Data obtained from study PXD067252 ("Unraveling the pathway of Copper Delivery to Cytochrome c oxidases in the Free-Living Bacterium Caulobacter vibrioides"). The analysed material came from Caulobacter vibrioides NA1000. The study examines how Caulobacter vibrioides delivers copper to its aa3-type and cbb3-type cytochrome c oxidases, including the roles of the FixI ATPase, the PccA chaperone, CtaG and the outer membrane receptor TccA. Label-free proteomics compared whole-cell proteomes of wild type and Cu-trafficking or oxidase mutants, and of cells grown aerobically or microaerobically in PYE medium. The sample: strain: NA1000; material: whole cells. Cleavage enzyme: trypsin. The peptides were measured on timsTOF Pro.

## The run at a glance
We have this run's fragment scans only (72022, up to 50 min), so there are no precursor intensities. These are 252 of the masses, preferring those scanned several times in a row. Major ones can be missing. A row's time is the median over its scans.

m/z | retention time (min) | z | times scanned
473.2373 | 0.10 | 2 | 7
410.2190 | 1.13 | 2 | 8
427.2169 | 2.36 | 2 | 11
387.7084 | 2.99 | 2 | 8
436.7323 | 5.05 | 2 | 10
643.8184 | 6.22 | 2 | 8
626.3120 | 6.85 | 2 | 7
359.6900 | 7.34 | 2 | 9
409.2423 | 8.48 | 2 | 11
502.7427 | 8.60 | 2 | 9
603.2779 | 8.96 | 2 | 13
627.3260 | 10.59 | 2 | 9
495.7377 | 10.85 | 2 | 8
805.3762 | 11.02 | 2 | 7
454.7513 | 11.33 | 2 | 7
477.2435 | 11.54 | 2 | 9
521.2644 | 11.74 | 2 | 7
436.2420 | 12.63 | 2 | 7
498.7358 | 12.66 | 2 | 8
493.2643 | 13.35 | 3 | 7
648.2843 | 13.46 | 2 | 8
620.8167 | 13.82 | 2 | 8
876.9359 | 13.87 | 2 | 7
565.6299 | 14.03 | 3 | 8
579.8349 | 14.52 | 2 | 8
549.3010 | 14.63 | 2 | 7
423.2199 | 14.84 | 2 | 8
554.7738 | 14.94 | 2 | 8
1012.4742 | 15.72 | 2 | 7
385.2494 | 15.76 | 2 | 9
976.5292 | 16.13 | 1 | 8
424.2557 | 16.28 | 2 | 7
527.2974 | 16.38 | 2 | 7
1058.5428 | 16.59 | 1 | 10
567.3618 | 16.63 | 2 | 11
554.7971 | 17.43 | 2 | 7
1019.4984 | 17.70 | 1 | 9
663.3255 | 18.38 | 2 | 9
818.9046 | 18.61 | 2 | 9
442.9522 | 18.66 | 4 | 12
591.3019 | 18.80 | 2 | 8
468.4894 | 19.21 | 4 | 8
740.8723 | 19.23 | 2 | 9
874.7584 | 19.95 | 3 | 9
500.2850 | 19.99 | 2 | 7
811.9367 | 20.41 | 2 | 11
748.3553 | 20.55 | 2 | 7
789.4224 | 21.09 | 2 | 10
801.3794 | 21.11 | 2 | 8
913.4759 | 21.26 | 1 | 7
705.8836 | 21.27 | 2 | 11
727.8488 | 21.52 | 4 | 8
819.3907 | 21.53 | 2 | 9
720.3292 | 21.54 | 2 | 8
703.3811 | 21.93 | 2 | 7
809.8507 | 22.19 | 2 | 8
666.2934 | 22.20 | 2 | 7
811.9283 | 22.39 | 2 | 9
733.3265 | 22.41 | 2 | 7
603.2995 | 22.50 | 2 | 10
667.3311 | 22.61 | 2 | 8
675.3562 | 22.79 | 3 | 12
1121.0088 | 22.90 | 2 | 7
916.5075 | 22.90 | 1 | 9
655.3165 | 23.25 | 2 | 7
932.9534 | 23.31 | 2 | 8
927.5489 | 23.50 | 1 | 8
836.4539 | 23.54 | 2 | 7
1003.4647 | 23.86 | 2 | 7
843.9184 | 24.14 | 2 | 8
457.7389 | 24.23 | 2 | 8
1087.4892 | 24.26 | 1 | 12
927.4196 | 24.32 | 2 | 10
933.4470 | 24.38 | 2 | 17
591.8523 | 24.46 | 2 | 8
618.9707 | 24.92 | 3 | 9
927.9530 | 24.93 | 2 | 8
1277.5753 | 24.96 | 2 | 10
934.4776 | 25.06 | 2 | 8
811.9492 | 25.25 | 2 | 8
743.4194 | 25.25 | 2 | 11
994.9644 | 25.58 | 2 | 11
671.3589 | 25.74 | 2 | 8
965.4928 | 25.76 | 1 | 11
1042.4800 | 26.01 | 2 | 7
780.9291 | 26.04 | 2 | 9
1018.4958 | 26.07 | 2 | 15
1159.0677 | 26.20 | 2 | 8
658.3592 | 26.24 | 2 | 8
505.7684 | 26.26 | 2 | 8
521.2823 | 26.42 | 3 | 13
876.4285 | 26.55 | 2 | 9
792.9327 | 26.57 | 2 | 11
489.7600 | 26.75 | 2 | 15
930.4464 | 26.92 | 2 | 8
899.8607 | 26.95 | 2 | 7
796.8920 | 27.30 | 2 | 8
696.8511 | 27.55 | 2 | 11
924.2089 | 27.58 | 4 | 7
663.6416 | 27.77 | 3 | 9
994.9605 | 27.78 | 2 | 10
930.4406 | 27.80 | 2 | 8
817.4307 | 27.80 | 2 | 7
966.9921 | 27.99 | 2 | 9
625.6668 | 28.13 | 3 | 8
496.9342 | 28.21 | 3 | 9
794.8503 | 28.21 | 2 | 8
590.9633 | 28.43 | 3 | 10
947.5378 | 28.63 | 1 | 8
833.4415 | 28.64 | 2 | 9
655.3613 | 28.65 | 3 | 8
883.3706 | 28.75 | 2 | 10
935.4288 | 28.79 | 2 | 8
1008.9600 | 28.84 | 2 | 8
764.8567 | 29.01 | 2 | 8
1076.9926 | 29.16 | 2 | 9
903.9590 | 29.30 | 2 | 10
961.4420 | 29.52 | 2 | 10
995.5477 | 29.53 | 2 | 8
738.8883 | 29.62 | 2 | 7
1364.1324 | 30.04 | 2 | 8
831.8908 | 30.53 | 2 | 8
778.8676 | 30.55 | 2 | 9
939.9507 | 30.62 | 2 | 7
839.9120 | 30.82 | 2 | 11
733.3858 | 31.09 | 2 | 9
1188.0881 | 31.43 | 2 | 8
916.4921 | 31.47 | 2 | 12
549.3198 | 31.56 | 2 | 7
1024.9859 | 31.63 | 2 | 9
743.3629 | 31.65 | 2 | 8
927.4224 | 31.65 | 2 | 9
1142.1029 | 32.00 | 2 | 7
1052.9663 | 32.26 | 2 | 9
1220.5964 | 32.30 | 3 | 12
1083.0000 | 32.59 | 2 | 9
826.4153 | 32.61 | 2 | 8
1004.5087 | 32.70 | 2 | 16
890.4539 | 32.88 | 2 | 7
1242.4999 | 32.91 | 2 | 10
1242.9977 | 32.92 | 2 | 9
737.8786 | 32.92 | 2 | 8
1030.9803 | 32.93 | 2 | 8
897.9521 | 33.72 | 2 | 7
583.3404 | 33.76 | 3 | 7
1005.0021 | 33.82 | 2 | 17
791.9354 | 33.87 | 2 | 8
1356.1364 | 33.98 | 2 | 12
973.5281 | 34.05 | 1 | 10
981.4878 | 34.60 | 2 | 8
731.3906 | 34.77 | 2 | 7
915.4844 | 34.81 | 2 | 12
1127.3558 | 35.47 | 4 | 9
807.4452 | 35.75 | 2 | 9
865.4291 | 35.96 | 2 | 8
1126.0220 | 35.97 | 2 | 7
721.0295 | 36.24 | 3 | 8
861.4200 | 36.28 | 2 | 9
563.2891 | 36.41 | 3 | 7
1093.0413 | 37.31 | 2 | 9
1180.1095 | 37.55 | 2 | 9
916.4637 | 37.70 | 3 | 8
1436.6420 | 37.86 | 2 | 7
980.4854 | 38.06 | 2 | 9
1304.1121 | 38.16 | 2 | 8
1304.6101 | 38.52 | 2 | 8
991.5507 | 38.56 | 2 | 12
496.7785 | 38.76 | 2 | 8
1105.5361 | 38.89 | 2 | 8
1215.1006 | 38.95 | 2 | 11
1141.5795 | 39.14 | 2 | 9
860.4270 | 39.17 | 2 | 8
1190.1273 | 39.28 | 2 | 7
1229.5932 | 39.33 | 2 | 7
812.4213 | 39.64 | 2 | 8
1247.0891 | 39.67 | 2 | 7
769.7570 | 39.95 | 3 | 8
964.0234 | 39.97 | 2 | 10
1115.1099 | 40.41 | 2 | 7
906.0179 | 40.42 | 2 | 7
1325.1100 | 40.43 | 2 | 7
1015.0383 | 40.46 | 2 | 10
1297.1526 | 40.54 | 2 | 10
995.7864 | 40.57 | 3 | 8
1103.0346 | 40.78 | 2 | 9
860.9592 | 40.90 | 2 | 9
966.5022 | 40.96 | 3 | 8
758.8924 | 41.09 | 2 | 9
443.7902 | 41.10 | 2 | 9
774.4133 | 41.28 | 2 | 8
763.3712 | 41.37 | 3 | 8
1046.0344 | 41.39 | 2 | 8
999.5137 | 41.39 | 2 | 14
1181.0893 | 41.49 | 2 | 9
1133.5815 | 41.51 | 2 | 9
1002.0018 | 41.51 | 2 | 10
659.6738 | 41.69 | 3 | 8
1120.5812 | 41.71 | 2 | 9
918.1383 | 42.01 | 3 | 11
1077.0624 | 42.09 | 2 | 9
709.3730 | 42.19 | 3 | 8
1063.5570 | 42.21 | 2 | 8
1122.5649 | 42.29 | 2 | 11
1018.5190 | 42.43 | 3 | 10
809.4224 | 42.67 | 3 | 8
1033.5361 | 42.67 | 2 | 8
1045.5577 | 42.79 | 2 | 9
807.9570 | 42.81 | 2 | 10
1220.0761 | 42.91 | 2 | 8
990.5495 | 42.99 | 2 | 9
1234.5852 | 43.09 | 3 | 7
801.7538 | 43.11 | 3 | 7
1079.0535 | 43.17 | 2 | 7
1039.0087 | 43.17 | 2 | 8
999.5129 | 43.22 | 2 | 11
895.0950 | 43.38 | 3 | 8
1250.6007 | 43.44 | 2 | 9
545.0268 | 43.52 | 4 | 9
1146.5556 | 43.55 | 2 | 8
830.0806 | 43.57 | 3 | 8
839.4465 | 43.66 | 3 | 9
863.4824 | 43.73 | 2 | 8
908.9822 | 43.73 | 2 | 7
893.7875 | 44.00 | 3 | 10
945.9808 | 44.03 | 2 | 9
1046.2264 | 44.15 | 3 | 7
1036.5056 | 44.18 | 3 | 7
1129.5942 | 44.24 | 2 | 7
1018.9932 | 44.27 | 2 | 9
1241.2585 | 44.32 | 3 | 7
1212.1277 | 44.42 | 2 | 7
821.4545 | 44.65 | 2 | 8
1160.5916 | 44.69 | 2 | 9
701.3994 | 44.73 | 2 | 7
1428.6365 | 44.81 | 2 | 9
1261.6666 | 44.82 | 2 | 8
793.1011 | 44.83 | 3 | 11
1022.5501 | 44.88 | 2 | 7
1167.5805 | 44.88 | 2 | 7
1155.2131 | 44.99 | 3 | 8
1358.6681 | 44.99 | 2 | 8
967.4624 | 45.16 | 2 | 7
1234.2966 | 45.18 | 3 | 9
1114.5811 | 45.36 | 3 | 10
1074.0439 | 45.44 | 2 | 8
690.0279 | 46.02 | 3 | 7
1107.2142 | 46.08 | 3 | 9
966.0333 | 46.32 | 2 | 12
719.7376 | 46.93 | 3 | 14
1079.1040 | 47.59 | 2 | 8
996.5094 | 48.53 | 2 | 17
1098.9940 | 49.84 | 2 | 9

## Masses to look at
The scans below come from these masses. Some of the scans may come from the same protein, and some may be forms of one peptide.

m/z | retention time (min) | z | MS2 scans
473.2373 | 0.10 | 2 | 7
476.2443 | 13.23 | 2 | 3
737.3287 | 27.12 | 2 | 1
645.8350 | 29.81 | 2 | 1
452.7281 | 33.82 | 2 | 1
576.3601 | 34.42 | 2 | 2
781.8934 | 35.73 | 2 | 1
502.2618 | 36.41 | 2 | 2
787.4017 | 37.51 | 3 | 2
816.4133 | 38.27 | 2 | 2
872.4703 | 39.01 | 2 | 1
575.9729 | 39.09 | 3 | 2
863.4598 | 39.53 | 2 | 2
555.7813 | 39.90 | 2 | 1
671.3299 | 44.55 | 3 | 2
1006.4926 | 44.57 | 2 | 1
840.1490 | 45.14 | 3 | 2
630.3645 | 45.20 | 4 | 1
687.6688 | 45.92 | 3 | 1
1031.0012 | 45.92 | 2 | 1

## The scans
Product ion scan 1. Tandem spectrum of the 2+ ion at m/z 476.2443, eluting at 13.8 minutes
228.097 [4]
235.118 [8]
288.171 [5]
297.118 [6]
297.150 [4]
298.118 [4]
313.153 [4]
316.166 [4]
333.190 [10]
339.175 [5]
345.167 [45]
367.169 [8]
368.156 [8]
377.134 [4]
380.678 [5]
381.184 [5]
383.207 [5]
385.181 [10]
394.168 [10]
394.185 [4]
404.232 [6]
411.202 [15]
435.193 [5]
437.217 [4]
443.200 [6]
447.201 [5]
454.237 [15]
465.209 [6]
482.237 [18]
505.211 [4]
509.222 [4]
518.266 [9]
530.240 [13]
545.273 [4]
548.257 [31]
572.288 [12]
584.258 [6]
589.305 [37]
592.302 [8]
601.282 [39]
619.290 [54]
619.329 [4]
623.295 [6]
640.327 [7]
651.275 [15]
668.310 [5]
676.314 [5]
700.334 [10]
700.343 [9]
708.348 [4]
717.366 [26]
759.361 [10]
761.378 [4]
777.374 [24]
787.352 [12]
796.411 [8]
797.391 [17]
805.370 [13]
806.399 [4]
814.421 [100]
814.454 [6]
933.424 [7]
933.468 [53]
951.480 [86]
Peaks accounted for: 333.190: y2, 404.232: y3, 518.266: y4, 589.305: y5, 717.366: y6, 814.421: y7, 235.118: b2, 548.257: b5, 619.290: b6, 805.370: b7, 316.166: y2-NH3, 572.288: y5-NH3, 700.343: y6-NH3, 797.391: y7-NH3, 345.167: b3-H2O, 530.240: b5-H2O, 601.282: b6-H2O, 787.352: b7-H2O, 394.185: b7-H2O++, 777.374: a7, 951.480: p, 385.181: int(QANA), 443.200: int(ANAW), 482.237: int(PQANA), 668.310: int(PQANAW)
Likeliest peptide: HPQANAWK (0.99)

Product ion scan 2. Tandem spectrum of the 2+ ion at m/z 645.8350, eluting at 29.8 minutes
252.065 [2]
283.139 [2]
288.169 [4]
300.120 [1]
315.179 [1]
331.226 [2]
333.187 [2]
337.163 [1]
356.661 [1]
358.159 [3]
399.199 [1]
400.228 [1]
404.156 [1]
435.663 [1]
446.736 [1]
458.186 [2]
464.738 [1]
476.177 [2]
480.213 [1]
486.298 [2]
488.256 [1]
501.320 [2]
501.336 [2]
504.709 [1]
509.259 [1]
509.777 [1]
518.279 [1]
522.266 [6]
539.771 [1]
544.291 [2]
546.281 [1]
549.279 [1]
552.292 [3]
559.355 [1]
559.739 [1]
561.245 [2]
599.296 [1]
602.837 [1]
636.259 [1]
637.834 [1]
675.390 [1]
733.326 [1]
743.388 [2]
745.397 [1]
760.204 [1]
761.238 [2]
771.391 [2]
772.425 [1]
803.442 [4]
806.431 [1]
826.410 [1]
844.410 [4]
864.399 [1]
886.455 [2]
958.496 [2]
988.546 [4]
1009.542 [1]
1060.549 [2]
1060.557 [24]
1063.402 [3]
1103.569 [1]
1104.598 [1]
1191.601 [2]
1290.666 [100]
Peaks accounted for: 331.226: y2, 501.320: y4, 745.397: y6, 446.736: y7++, 1060.557: y9, 1191.601: y10, 399.199: b4, 546.281: b5, 522.266: y9-NH3++, 518.279: a5, 1290.666: p
Likeliest peptide: VMPAFEDAVRR (0.99)

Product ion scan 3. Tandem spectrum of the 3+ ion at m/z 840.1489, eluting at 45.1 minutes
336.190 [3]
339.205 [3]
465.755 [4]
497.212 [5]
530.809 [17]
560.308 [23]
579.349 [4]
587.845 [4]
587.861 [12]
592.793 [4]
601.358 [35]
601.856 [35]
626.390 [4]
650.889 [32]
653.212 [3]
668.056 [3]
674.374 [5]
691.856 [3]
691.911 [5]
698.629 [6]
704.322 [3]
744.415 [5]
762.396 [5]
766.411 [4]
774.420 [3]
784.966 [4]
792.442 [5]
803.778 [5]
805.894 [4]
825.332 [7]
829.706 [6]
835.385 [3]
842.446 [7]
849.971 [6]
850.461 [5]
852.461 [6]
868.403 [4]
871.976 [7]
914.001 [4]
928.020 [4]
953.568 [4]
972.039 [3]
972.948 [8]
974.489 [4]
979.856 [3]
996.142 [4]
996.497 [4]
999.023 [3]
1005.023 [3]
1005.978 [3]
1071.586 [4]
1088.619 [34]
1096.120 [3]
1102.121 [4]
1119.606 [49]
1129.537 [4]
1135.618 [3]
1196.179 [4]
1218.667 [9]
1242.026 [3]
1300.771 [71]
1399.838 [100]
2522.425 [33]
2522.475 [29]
Peaks accounted for: 1119.606: y11, 560.308: y11++, 1218.667: y12, 626.390: b5, 1088.619: b9, 601.358: b10++, 1300.771: b11, 650.889: b11++, 1399.838: b12, 1071.586: b9-NH3, 691.911: b12-NH3++, 339.205: int(VPAA), 601.856: b10++ M+1
Likeliest peptide: LKVERPDLHIVVPAAYTVAEAVK (0.60); else none of these (0.40)

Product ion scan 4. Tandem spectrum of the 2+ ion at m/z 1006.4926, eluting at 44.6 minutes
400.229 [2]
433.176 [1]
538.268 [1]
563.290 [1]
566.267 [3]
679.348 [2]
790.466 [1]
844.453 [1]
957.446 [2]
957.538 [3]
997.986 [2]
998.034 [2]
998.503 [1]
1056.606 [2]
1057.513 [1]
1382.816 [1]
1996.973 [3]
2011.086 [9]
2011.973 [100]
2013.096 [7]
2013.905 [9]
Peaks accounted for: 566.267: b6, 679.348: b7, 957.446: b9, 997.986: p-NH3++, 2011.973: p
Likeliest peptide: HGNTGVLDYVFEQYLEK (0.60); else none of these (0.40)

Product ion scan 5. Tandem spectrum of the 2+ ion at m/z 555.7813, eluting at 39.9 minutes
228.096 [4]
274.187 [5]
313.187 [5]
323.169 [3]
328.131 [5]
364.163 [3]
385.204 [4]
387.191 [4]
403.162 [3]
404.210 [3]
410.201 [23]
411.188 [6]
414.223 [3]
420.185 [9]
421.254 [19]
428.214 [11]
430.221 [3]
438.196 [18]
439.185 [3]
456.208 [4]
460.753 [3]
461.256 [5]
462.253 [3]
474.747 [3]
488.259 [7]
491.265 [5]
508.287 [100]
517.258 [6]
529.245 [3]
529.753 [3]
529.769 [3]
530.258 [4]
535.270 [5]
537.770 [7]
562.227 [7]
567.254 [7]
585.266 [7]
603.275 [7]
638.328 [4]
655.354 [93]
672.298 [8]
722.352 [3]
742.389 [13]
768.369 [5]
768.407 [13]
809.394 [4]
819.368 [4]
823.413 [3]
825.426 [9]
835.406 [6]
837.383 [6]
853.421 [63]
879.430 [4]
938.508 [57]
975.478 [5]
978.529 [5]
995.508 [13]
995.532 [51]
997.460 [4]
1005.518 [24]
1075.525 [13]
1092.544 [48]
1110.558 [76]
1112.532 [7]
Peaks accounted for: 274.187: y2, 421.254: y3, 508.287: y4, 655.354: y5, 742.389: y6, 825.426: y7, 938.508: y8, 995.532: y9, 456.208: b5, 603.275: b6, 837.383: b8, 491.265: y4-NH3, 638.328: y5-NH3, 404.210: y7-H2O++, 460.753: y8-H2O++, 438.196: b5-H2O, 585.266: b6-H2O, 672.298: b7-H2O, 819.368: b8-H2O, 428.214: a5, 1110.558: p
Likeliest peptide: DGLT[-18.0106]SFSFVR (0.80); else DGLTS[-18.0106]FSFVR (0.05); else none of these (0.15)

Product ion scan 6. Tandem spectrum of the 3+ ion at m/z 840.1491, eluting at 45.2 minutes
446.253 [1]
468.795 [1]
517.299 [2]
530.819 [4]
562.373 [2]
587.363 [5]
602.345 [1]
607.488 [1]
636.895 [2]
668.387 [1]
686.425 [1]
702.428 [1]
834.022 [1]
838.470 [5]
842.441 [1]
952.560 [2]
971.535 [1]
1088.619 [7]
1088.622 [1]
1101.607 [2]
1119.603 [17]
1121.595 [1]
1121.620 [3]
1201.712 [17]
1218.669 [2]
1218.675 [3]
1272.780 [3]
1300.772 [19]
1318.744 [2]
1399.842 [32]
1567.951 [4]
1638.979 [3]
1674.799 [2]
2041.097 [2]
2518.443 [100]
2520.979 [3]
Peaks accounted for: 446.253: y4, 517.299: y5, 1119.603: y11, 1218.675: y12, 838.470: b7, 1088.622: b9, 1201.712: b10, 1300.772: b11, 1399.842: b12, 1567.951: b14, 1638.979: b15, 1101.607: b20++, 1272.780: a11, 2518.443: p
Likeliest peptide: LKVERPDLHIVVPAAYTVAEAVK (0.90)

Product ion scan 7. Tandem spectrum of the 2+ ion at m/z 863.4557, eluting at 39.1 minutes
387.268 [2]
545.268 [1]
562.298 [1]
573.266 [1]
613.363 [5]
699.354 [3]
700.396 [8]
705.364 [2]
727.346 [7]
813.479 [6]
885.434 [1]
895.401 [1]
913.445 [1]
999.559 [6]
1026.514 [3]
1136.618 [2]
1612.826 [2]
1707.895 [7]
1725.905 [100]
Peaks accounted for: 387.268: y3, 613.363: y5, 700.396: y6, 813.479: y7, 999.559: y8, 1136.618: y9, 1612.826: y14, 727.346: b7, 1026.514: b9, 573.266: b6-NH3, 699.354: a7, 1725.905: p
Likeliest peptide: LGFSNAHWISPELVR (0.99)

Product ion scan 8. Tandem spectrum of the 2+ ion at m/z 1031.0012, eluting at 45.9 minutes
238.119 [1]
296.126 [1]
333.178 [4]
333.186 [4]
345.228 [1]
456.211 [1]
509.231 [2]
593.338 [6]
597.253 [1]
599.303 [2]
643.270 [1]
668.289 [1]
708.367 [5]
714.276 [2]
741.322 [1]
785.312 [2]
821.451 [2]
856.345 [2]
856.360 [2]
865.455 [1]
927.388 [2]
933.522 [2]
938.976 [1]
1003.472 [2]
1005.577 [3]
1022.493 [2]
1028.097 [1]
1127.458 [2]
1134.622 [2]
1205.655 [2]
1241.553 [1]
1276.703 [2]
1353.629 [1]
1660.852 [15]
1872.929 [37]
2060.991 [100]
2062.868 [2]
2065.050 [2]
Peaks accounted for: 333.186: y3, 593.338: y5, 708.367: y6, 821.451: y7, 1005.577: y9, 1134.622: y10, 1205.655: y11, 1276.703: y12, 1660.852: y16, 1872.929: y18, 714.276: b7, 785.312: b8, 856.345: b9, 927.388: b10, 1127.458: b12, 1353.629: b14, 1022.493: p-NH3++, 2060.991: p, 456.211: int(PSEAA), 597.253: int(PDPSEA)
Likeliest peptide: GMPDPSEAAAEALLDFLSAR (0.99)

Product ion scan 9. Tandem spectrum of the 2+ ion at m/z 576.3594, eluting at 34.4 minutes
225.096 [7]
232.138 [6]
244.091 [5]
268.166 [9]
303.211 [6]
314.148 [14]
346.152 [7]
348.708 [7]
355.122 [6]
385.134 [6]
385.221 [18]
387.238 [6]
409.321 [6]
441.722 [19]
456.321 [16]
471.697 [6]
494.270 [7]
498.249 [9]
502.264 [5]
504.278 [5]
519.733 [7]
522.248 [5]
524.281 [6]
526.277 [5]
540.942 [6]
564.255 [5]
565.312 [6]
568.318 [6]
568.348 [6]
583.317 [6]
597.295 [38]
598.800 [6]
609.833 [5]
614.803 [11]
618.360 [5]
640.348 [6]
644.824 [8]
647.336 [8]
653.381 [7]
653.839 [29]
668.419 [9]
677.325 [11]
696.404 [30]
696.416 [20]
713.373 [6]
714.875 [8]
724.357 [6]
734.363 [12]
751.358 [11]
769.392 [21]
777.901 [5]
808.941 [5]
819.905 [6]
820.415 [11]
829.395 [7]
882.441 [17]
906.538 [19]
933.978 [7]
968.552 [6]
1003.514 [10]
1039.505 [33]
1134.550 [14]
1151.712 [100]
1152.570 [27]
Peaks accounted for: 456.321: y4, 385.221: b3, 583.317: b5, 696.404: b6, 348.708: b6++, 906.538: b8, 565.312: b5-H2O, 1151.712: p
Likeliest peptide: RLDPTLPLVK (0.90)

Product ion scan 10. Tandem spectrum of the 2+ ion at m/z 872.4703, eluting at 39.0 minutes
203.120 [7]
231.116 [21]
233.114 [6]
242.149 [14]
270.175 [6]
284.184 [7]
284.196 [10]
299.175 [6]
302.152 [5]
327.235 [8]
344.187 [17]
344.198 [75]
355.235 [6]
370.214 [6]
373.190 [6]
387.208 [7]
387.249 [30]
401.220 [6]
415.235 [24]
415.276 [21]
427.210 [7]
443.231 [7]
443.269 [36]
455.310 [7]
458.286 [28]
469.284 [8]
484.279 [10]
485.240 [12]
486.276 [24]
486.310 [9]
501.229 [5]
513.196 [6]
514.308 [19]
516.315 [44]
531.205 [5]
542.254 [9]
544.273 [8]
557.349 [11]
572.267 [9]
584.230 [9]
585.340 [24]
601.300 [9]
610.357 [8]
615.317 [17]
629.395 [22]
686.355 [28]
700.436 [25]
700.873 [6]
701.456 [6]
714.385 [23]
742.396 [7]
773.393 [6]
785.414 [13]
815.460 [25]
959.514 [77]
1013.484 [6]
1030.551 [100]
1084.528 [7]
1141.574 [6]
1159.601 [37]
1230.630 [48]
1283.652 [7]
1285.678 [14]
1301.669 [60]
Peaks accounted for: 516.315: y6, 629.395: y7, 700.436: y8, 815.460: y9, 959.514: y11, 1030.551: y12, 1159.601: y13, 1230.630: y14, 1301.669: y15, 700.873: y16++, 231.116: b2, 344.198: b3, 443.269: b4, 514.308: b5, 585.340: b6, 714.385: b7, 785.414: b8, 1141.574: y13-H2O, 1283.652: y15-H2O, 203.120: a2, 415.276: a4, 486.310: a5, 557.349: a6, 242.149: int(VAA), 284.196: int(LVA), 355.235: int(LVAA), 415.235: int(MLVA)
Likeliest peptide: VMLVAAEASGDALGAGLAK (0.99)

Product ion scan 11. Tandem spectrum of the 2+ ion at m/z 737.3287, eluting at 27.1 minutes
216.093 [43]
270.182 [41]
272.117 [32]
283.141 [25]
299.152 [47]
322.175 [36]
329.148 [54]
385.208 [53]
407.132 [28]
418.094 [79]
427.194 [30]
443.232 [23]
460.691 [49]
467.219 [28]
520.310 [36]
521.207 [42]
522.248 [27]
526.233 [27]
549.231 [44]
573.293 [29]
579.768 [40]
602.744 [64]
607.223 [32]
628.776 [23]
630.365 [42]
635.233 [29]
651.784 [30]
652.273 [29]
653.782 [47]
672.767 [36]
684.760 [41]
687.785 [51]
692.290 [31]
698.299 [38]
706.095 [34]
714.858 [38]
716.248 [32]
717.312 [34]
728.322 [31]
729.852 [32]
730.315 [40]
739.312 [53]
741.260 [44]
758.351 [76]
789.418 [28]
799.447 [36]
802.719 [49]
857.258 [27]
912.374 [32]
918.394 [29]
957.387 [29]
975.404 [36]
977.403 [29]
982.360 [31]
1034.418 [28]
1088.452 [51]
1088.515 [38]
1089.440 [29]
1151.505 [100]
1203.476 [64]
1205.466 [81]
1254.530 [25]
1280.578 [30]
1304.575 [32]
Peaks accounted for: 467.219: y3, 758.351: y6, 918.394: y7, 975.404: y8, 1089.440: y10, 602.744: y11++, 652.273: y12++, 687.785: y13++, 270.182: b3, 385.208: b4, 957.387: y8-H2O, 698.299: b8-H2O, 728.322: p-H2O++, 329.148: int(VDGG)
Likeliest peptide: VAVDGGGC[+57.0215]SGFQ[+0.9840]YR (0.95)

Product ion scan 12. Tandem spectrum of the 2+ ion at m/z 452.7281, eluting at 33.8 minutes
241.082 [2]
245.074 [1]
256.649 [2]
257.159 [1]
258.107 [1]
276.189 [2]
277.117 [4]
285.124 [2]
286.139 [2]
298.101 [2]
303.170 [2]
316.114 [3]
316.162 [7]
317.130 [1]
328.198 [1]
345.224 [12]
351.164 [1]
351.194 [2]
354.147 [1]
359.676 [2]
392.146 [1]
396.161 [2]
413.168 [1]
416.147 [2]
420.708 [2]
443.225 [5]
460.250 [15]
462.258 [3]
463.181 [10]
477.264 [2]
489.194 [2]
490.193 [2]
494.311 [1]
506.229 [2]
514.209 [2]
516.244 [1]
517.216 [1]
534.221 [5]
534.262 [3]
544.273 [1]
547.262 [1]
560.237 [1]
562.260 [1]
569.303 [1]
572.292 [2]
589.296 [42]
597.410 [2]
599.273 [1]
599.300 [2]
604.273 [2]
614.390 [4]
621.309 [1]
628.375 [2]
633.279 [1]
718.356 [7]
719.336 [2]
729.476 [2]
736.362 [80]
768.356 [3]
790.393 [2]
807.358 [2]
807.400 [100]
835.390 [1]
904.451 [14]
Peaks accounted for: 345.224: y3, 460.250: y4, 589.296: y5, 736.362: y6, 807.400: y7, 316.162: b3, 560.237: b5, 257.159: y2-NH3, 328.198: y3-NH3, 443.225: y4-NH3, 718.356: y6-H2O, 719.336: y6-NH3, 359.676: y6-H2O++, 904.451: p, 245.074: int(ED), 277.117: int(FE), 286.139: int(DAV), 298.101: int(EDA-H2O), 316.114: int(EDA), 392.146: int(FED), 463.181: int(AFED)
Likeliest peptide: PAFEDAVR (0.99)

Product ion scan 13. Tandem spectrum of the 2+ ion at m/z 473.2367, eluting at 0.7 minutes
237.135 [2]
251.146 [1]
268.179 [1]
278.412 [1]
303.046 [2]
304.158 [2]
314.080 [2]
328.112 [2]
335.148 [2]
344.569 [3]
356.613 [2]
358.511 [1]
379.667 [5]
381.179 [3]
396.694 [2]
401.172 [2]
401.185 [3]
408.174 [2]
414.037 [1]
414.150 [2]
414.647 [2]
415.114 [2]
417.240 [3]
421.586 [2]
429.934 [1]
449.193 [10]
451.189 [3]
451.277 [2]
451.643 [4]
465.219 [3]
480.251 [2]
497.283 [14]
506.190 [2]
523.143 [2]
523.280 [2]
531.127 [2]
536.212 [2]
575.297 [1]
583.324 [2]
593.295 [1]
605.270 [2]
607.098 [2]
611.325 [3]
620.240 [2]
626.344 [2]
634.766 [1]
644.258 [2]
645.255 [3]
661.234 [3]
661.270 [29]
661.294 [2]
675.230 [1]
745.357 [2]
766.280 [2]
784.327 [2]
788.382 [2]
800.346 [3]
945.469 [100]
Peaks accounted for: 335.148: y2, 449.193: y3, 661.270: y5, 497.283: b4, 611.325: b5, 800.346: y6-NH3, 268.179: b2-NH3, 480.251: b4-NH3, 945.469: p
Likeliest peptide: KRPDNC[+57.0215]R (0.90)

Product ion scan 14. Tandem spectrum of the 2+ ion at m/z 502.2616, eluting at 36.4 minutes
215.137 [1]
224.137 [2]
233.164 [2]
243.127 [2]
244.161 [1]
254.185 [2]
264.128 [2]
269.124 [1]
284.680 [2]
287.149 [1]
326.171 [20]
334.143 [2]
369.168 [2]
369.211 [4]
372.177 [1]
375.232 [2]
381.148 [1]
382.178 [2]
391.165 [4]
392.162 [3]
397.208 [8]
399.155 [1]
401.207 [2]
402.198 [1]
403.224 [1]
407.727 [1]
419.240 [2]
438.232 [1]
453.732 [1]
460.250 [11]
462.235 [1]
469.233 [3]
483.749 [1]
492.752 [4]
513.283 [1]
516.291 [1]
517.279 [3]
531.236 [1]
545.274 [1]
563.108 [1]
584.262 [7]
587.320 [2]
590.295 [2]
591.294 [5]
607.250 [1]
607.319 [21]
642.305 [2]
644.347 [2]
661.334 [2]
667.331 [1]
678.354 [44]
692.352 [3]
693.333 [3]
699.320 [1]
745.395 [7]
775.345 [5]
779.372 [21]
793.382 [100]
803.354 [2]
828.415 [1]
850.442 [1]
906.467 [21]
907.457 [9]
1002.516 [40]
Peaks accounted for: 460.250: y4, 607.319: y5, 678.354: y6, 793.382: y7, 906.467: y8, 453.732: y8++, 326.171: b3, 397.208: b4, 590.295: y5-NH3, 661.334: y6-NH3, 369.211: a4
Likeliest peptide: PLDAFGVER (0.99)

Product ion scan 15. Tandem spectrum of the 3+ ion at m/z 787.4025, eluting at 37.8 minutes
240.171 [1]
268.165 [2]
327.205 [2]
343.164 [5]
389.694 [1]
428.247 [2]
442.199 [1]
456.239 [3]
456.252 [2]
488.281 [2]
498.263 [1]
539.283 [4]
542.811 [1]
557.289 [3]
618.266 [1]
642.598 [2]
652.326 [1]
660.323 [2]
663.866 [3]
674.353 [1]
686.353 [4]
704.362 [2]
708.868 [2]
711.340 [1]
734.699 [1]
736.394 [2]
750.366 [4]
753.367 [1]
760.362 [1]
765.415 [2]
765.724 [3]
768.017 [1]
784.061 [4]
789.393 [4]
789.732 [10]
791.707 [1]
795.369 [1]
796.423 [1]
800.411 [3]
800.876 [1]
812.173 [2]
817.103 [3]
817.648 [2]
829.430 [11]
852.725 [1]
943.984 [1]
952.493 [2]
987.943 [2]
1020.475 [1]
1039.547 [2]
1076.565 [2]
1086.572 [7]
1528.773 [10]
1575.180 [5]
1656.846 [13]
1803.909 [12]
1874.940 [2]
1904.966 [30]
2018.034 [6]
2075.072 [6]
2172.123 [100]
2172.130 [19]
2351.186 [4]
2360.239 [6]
Peaks accounted for: none
Likeliest peptide: not identified

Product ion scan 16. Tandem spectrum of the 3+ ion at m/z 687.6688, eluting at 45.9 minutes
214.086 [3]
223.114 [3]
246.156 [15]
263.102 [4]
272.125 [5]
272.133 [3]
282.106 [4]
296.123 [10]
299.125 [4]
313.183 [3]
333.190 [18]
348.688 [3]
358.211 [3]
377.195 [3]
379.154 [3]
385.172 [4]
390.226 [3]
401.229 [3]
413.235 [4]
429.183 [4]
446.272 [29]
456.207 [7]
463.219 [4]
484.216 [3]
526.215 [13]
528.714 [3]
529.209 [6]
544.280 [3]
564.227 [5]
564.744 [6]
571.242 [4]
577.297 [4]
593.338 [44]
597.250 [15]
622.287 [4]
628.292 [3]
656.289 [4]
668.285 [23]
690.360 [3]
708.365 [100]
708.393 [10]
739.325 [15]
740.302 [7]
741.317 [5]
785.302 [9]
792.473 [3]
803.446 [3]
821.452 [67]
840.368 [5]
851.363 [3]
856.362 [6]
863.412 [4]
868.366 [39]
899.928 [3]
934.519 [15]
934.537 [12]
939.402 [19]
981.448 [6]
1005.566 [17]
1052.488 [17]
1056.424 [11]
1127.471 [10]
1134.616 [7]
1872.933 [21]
Same neutral mass as scan 8, in a different charge state and at about the same time. Shared peaks include that scan's b12, y3, y5, y6, y7, y9, y10 and y18.
Peaks accounted for: 246.156: y2, 333.190: y3, 446.272: y4, 593.338: y5, 708.365: y6, 821.452: y7, 934.537: y8, 1005.566: y9, 1134.616: y10, 1872.933: y18, 785.302: b8, 856.362: b9, 1056.424: b11, 1127.471: b12, 690.360: y6-H2O, 803.446: y7-H2O, 263.102: int(DF), 272.125: int(EAA), 385.172: int(PSEA), 456.207: int(PSEAA), 463.219: int(DFLS), 526.215: int(PDPSE), 597.250: int(PDPSEA)
Likeliest peptide: GMPDPSEAAAEALLDFLSAR (0.99)

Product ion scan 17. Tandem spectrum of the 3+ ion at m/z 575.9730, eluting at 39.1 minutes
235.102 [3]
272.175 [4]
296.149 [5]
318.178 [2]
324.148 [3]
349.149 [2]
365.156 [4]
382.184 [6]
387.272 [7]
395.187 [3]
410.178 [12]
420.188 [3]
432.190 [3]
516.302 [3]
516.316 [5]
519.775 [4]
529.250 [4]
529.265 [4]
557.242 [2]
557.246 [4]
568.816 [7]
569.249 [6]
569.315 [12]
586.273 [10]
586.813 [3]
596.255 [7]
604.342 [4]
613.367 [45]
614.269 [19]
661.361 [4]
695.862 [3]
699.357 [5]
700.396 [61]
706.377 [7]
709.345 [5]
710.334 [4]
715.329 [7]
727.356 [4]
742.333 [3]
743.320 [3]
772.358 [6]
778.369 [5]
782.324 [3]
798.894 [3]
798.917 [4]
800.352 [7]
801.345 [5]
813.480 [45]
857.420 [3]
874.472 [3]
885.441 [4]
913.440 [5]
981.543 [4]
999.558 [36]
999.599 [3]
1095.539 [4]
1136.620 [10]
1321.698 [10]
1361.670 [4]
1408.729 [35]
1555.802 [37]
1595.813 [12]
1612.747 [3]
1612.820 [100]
Same neutral mass as scan 7, in a different charge state and at about the same time. Recurring here: scan 7's b7, y3, y5, y6, y7, y8, y9 and y14.
Peaks accounted for: 387.272: y3, 516.316: y4, 613.367: y5, 700.396: y6, 813.480: y7, 999.558: y8, 1136.620: y9, 568.816: y9++, 604.342: y10++, 1321.698: y11, 661.361: y11++, 1408.729: y12, 1555.802: y13, 1612.820: y14, 318.178: b3, 727.356: b7, 913.440: b8, 981.543: y8-H2O, 695.862: y12-H2O++, 1595.813: y14-NH3, 709.345: b7-H2O, 710.334: b7-NH3, 1095.539: b10-H2O, 699.357: a7, 885.441: a8, 296.149: int(HW-CO), 324.148: int(HW), 349.149: int(FSN), 410.178: int(SNAH), 420.188: int(FSNA)
Likeliest peptide: LGFSNAHWISPELVR (0.99)

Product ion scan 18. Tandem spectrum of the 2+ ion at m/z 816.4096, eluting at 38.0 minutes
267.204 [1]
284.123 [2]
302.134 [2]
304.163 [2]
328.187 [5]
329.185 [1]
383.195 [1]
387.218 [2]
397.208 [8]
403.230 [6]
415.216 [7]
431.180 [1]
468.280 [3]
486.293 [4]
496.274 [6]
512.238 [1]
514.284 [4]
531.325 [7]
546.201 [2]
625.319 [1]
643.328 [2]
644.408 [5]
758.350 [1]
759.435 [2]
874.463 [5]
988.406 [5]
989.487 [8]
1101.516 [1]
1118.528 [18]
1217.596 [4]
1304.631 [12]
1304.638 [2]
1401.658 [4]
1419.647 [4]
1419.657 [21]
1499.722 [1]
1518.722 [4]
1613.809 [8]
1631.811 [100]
Peaks accounted for: 304.163: y2, 403.230: y3, 531.325: y4, 644.408: y5, 759.435: y6, 874.463: y7, 989.487: y8, 1118.528: y9, 1217.596: y10, 1304.631: y11, 1419.657: y12, 1518.722: y13, 328.187: b3, 415.216: b4, 514.284: b5, 643.328: b6, 758.350: b7, 988.406: b9, 1401.658: y12-H2O, 397.208: b4-H2O, 496.274: b5-H2O, 625.319: b6-H2O, 486.293: a5, 1631.811: p, 284.123: int(VDS-H2O), 302.134: int(VDS), 431.180: int(DSVE)
Likeliest peptide: LVDSVEDDDLKVER (0.99)

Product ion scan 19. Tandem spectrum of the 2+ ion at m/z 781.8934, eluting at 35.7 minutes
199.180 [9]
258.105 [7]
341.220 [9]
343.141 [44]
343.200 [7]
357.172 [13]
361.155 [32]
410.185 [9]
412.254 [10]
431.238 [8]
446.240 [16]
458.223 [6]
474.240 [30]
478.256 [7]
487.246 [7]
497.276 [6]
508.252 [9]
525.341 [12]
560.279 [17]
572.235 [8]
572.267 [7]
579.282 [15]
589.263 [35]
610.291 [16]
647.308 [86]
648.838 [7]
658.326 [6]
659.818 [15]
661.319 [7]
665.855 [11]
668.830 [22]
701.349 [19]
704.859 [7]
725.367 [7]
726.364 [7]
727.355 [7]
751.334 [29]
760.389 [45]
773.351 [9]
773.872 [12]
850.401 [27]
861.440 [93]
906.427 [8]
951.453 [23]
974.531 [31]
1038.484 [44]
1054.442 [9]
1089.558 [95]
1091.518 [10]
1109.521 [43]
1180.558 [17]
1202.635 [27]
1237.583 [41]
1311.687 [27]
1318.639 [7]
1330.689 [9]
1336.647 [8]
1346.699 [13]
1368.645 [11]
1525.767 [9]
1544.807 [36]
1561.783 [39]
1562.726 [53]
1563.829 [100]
Peaks accounted for: 431.238: y4, 560.279: y5, 647.308: y6, 760.389: y7, 861.440: y8, 974.531: y9, 1089.558: y10, 1202.635: y11, 1330.689: y12, 665.855: y12++, 361.155: b3, 474.240: b4, 589.263: b5, 343.141: b3-H2O, 572.235: b5-NH3, 446.240: a4, 343.200: int(TQI), 458.223: int(TQID)
Likeliest peptide: MTQIDLTLSENAAR (0.65); else MTQLDLTLSENAAR (0.35)
Likely interfering peptide: LLVGAASTVGDAGFER/2 at m/z 781.91, with 508.252: y4, 525.341: b6, 751.334: y7, 850.401: y8, 951.453: y9, 1038.484: y10, 1109.521: y11, 1180.558: y12, 1237.583: y13, 1336.647: y14

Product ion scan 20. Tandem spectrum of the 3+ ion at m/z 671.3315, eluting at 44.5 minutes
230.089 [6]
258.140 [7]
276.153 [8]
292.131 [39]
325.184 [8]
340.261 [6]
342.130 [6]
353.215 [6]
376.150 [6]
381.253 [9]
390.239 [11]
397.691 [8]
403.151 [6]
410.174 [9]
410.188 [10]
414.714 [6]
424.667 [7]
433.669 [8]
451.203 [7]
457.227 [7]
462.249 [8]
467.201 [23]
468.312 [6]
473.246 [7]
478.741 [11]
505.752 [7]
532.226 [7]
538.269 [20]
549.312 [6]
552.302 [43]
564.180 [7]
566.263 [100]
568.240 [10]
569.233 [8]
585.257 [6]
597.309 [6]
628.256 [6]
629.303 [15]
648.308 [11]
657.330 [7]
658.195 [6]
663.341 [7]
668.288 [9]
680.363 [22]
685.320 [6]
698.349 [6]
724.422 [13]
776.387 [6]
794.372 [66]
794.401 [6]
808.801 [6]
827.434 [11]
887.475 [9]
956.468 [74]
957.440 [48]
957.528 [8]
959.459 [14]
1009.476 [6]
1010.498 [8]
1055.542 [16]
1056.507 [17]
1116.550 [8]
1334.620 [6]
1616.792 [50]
Peaks accounted for: 276.153: y2, 552.302: y4, 680.363: y5, 956.468: y7, 478.741: y7++, 1055.542: y8, 410.174: b4, 467.201: b5, 566.263: b6, 794.372: b8, 397.691: b8++, 957.440: b9, 1056.507: b10, 258.140: y2-H2O, 663.341: y5-NH3, 538.269: a6, 292.131: int(QY), 568.240: int(FEQY)
Likeliest peptide: HGNTGVLDYVFEQYLEK (0.99)

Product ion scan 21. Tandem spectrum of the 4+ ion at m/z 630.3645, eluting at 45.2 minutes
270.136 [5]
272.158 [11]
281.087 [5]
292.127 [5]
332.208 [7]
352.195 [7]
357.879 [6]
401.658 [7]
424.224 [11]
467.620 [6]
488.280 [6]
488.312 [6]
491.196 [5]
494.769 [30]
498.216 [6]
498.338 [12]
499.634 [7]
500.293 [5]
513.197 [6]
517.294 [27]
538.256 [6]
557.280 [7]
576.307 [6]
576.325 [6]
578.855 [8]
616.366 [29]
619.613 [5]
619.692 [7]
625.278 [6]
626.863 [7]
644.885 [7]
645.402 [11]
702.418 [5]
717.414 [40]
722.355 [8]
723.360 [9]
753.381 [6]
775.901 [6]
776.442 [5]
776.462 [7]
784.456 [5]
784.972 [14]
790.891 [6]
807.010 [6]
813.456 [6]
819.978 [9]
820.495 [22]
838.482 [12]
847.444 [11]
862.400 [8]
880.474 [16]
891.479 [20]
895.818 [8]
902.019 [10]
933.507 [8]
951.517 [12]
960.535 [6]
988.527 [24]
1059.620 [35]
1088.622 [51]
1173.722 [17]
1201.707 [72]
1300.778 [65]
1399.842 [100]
Same neutral mass as scan 6, at another charge and at about the same time. Recurring here: that scan's b7, b9, b10, b11, b12 and y5.
Peaks accounted for: 517.294: y5, 616.366: y6, 717.414: y7, 880.474: y8, 951.517: y9, 838.482: b7, 1088.622: b9, 1201.707: b10, 1300.778: b11, 1399.842: b12, 499.634: b13+++, 784.456: b14++, 819.978: b15++, 933.507: y9-H2O
Likeliest peptide: LKVERPDLHIVVPAAYTVAEAVK (0.99)

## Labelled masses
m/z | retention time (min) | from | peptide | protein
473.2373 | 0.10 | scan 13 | KRPDNC[+57.0215]R | Lipoprotein (A0A0H3C9H7)
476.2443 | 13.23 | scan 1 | HPQANAWK | Cysteine desulfhydrase/selenocysteine lyase (A0A0H3CDL2)
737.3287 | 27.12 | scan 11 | VAVDGGGC[+57.0215]SGFQ[+0.9840]YR | HesB protein family (A0A0H3C9R3)
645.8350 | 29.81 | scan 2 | VMPAFEDAVRR | lpxB
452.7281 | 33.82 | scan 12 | PAFEDAVR | lpxB
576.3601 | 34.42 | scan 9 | RLDPTLPLVK | lpxB
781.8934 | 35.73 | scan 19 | MTQIDLTLSENAAR (I or L uncertain) | HesB protein family (A0A0H3C9R3)
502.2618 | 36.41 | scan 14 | PLDAFGVER | Lipoprotein (A0A0H3C9H7)
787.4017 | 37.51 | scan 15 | unassigned | -
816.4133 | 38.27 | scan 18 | LVDSVEDDDLKVER | HesB protein family (A0A0H3C9R3)
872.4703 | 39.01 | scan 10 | VMLVAAEASGDALGAGLAK | lpxB
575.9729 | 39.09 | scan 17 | LGFSNAHWISPELVR | ctpA
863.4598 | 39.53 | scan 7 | LGFSNAHWISPELVR | ctpA
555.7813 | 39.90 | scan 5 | DGLT[-18.0106]SFSFVR (site uncertain) | Lipoprotein (A0A0H3C9H7)
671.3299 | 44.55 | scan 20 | HGNTGVLDYVFEQYLEK | ctpA
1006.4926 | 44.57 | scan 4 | HGNTGVLDYVFEQYLEK (uncertain) | ctpA, if the peptide is right
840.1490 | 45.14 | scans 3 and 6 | LKVERPDLHIVVPAAYTVAEAVK | lpxB
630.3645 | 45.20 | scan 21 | LKVERPDLHIVVPAAYTVAEAVK | lpxB
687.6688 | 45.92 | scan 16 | GMPDPSEAAAEALLDFLSAR | lpxB
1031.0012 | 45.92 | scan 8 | GMPDPSEAAAEALLDFLSAR | lpxB

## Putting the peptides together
- Scans 2, 6, 8, 9, 10, 12, 16 and 21: 6 peptides of Lipid-A-disaccharide synthase (lpxB, A0A0H3C7X4). These scans cover residues 11-29, 115-124, 213-246 and 372-391 of its 398 residues. Scan 3 may belong here too.
- Scans 5, 13 and 14: 3 peptides of Lipoprotein (CCNA_02597, A0A0H3C9H7). These scans cover residues 77-93 and 105-113 of its 126 residues.
- Scans 7, 17 and 20: 2 peptides of Protein tyrosine phosphatase CtpA (ctpA, A0A0H3C5L5). These scans cover residues 29-43 and 162-178 of its 221 residues. Scan 4 may belong here too.
- Scans 11, 18 and 19: 3 peptides of HesB protein family (CCNA_02088, A0A0H3C9R3). These scans cover residues 1-14, 31-44 and 47-60 of its 110 residues.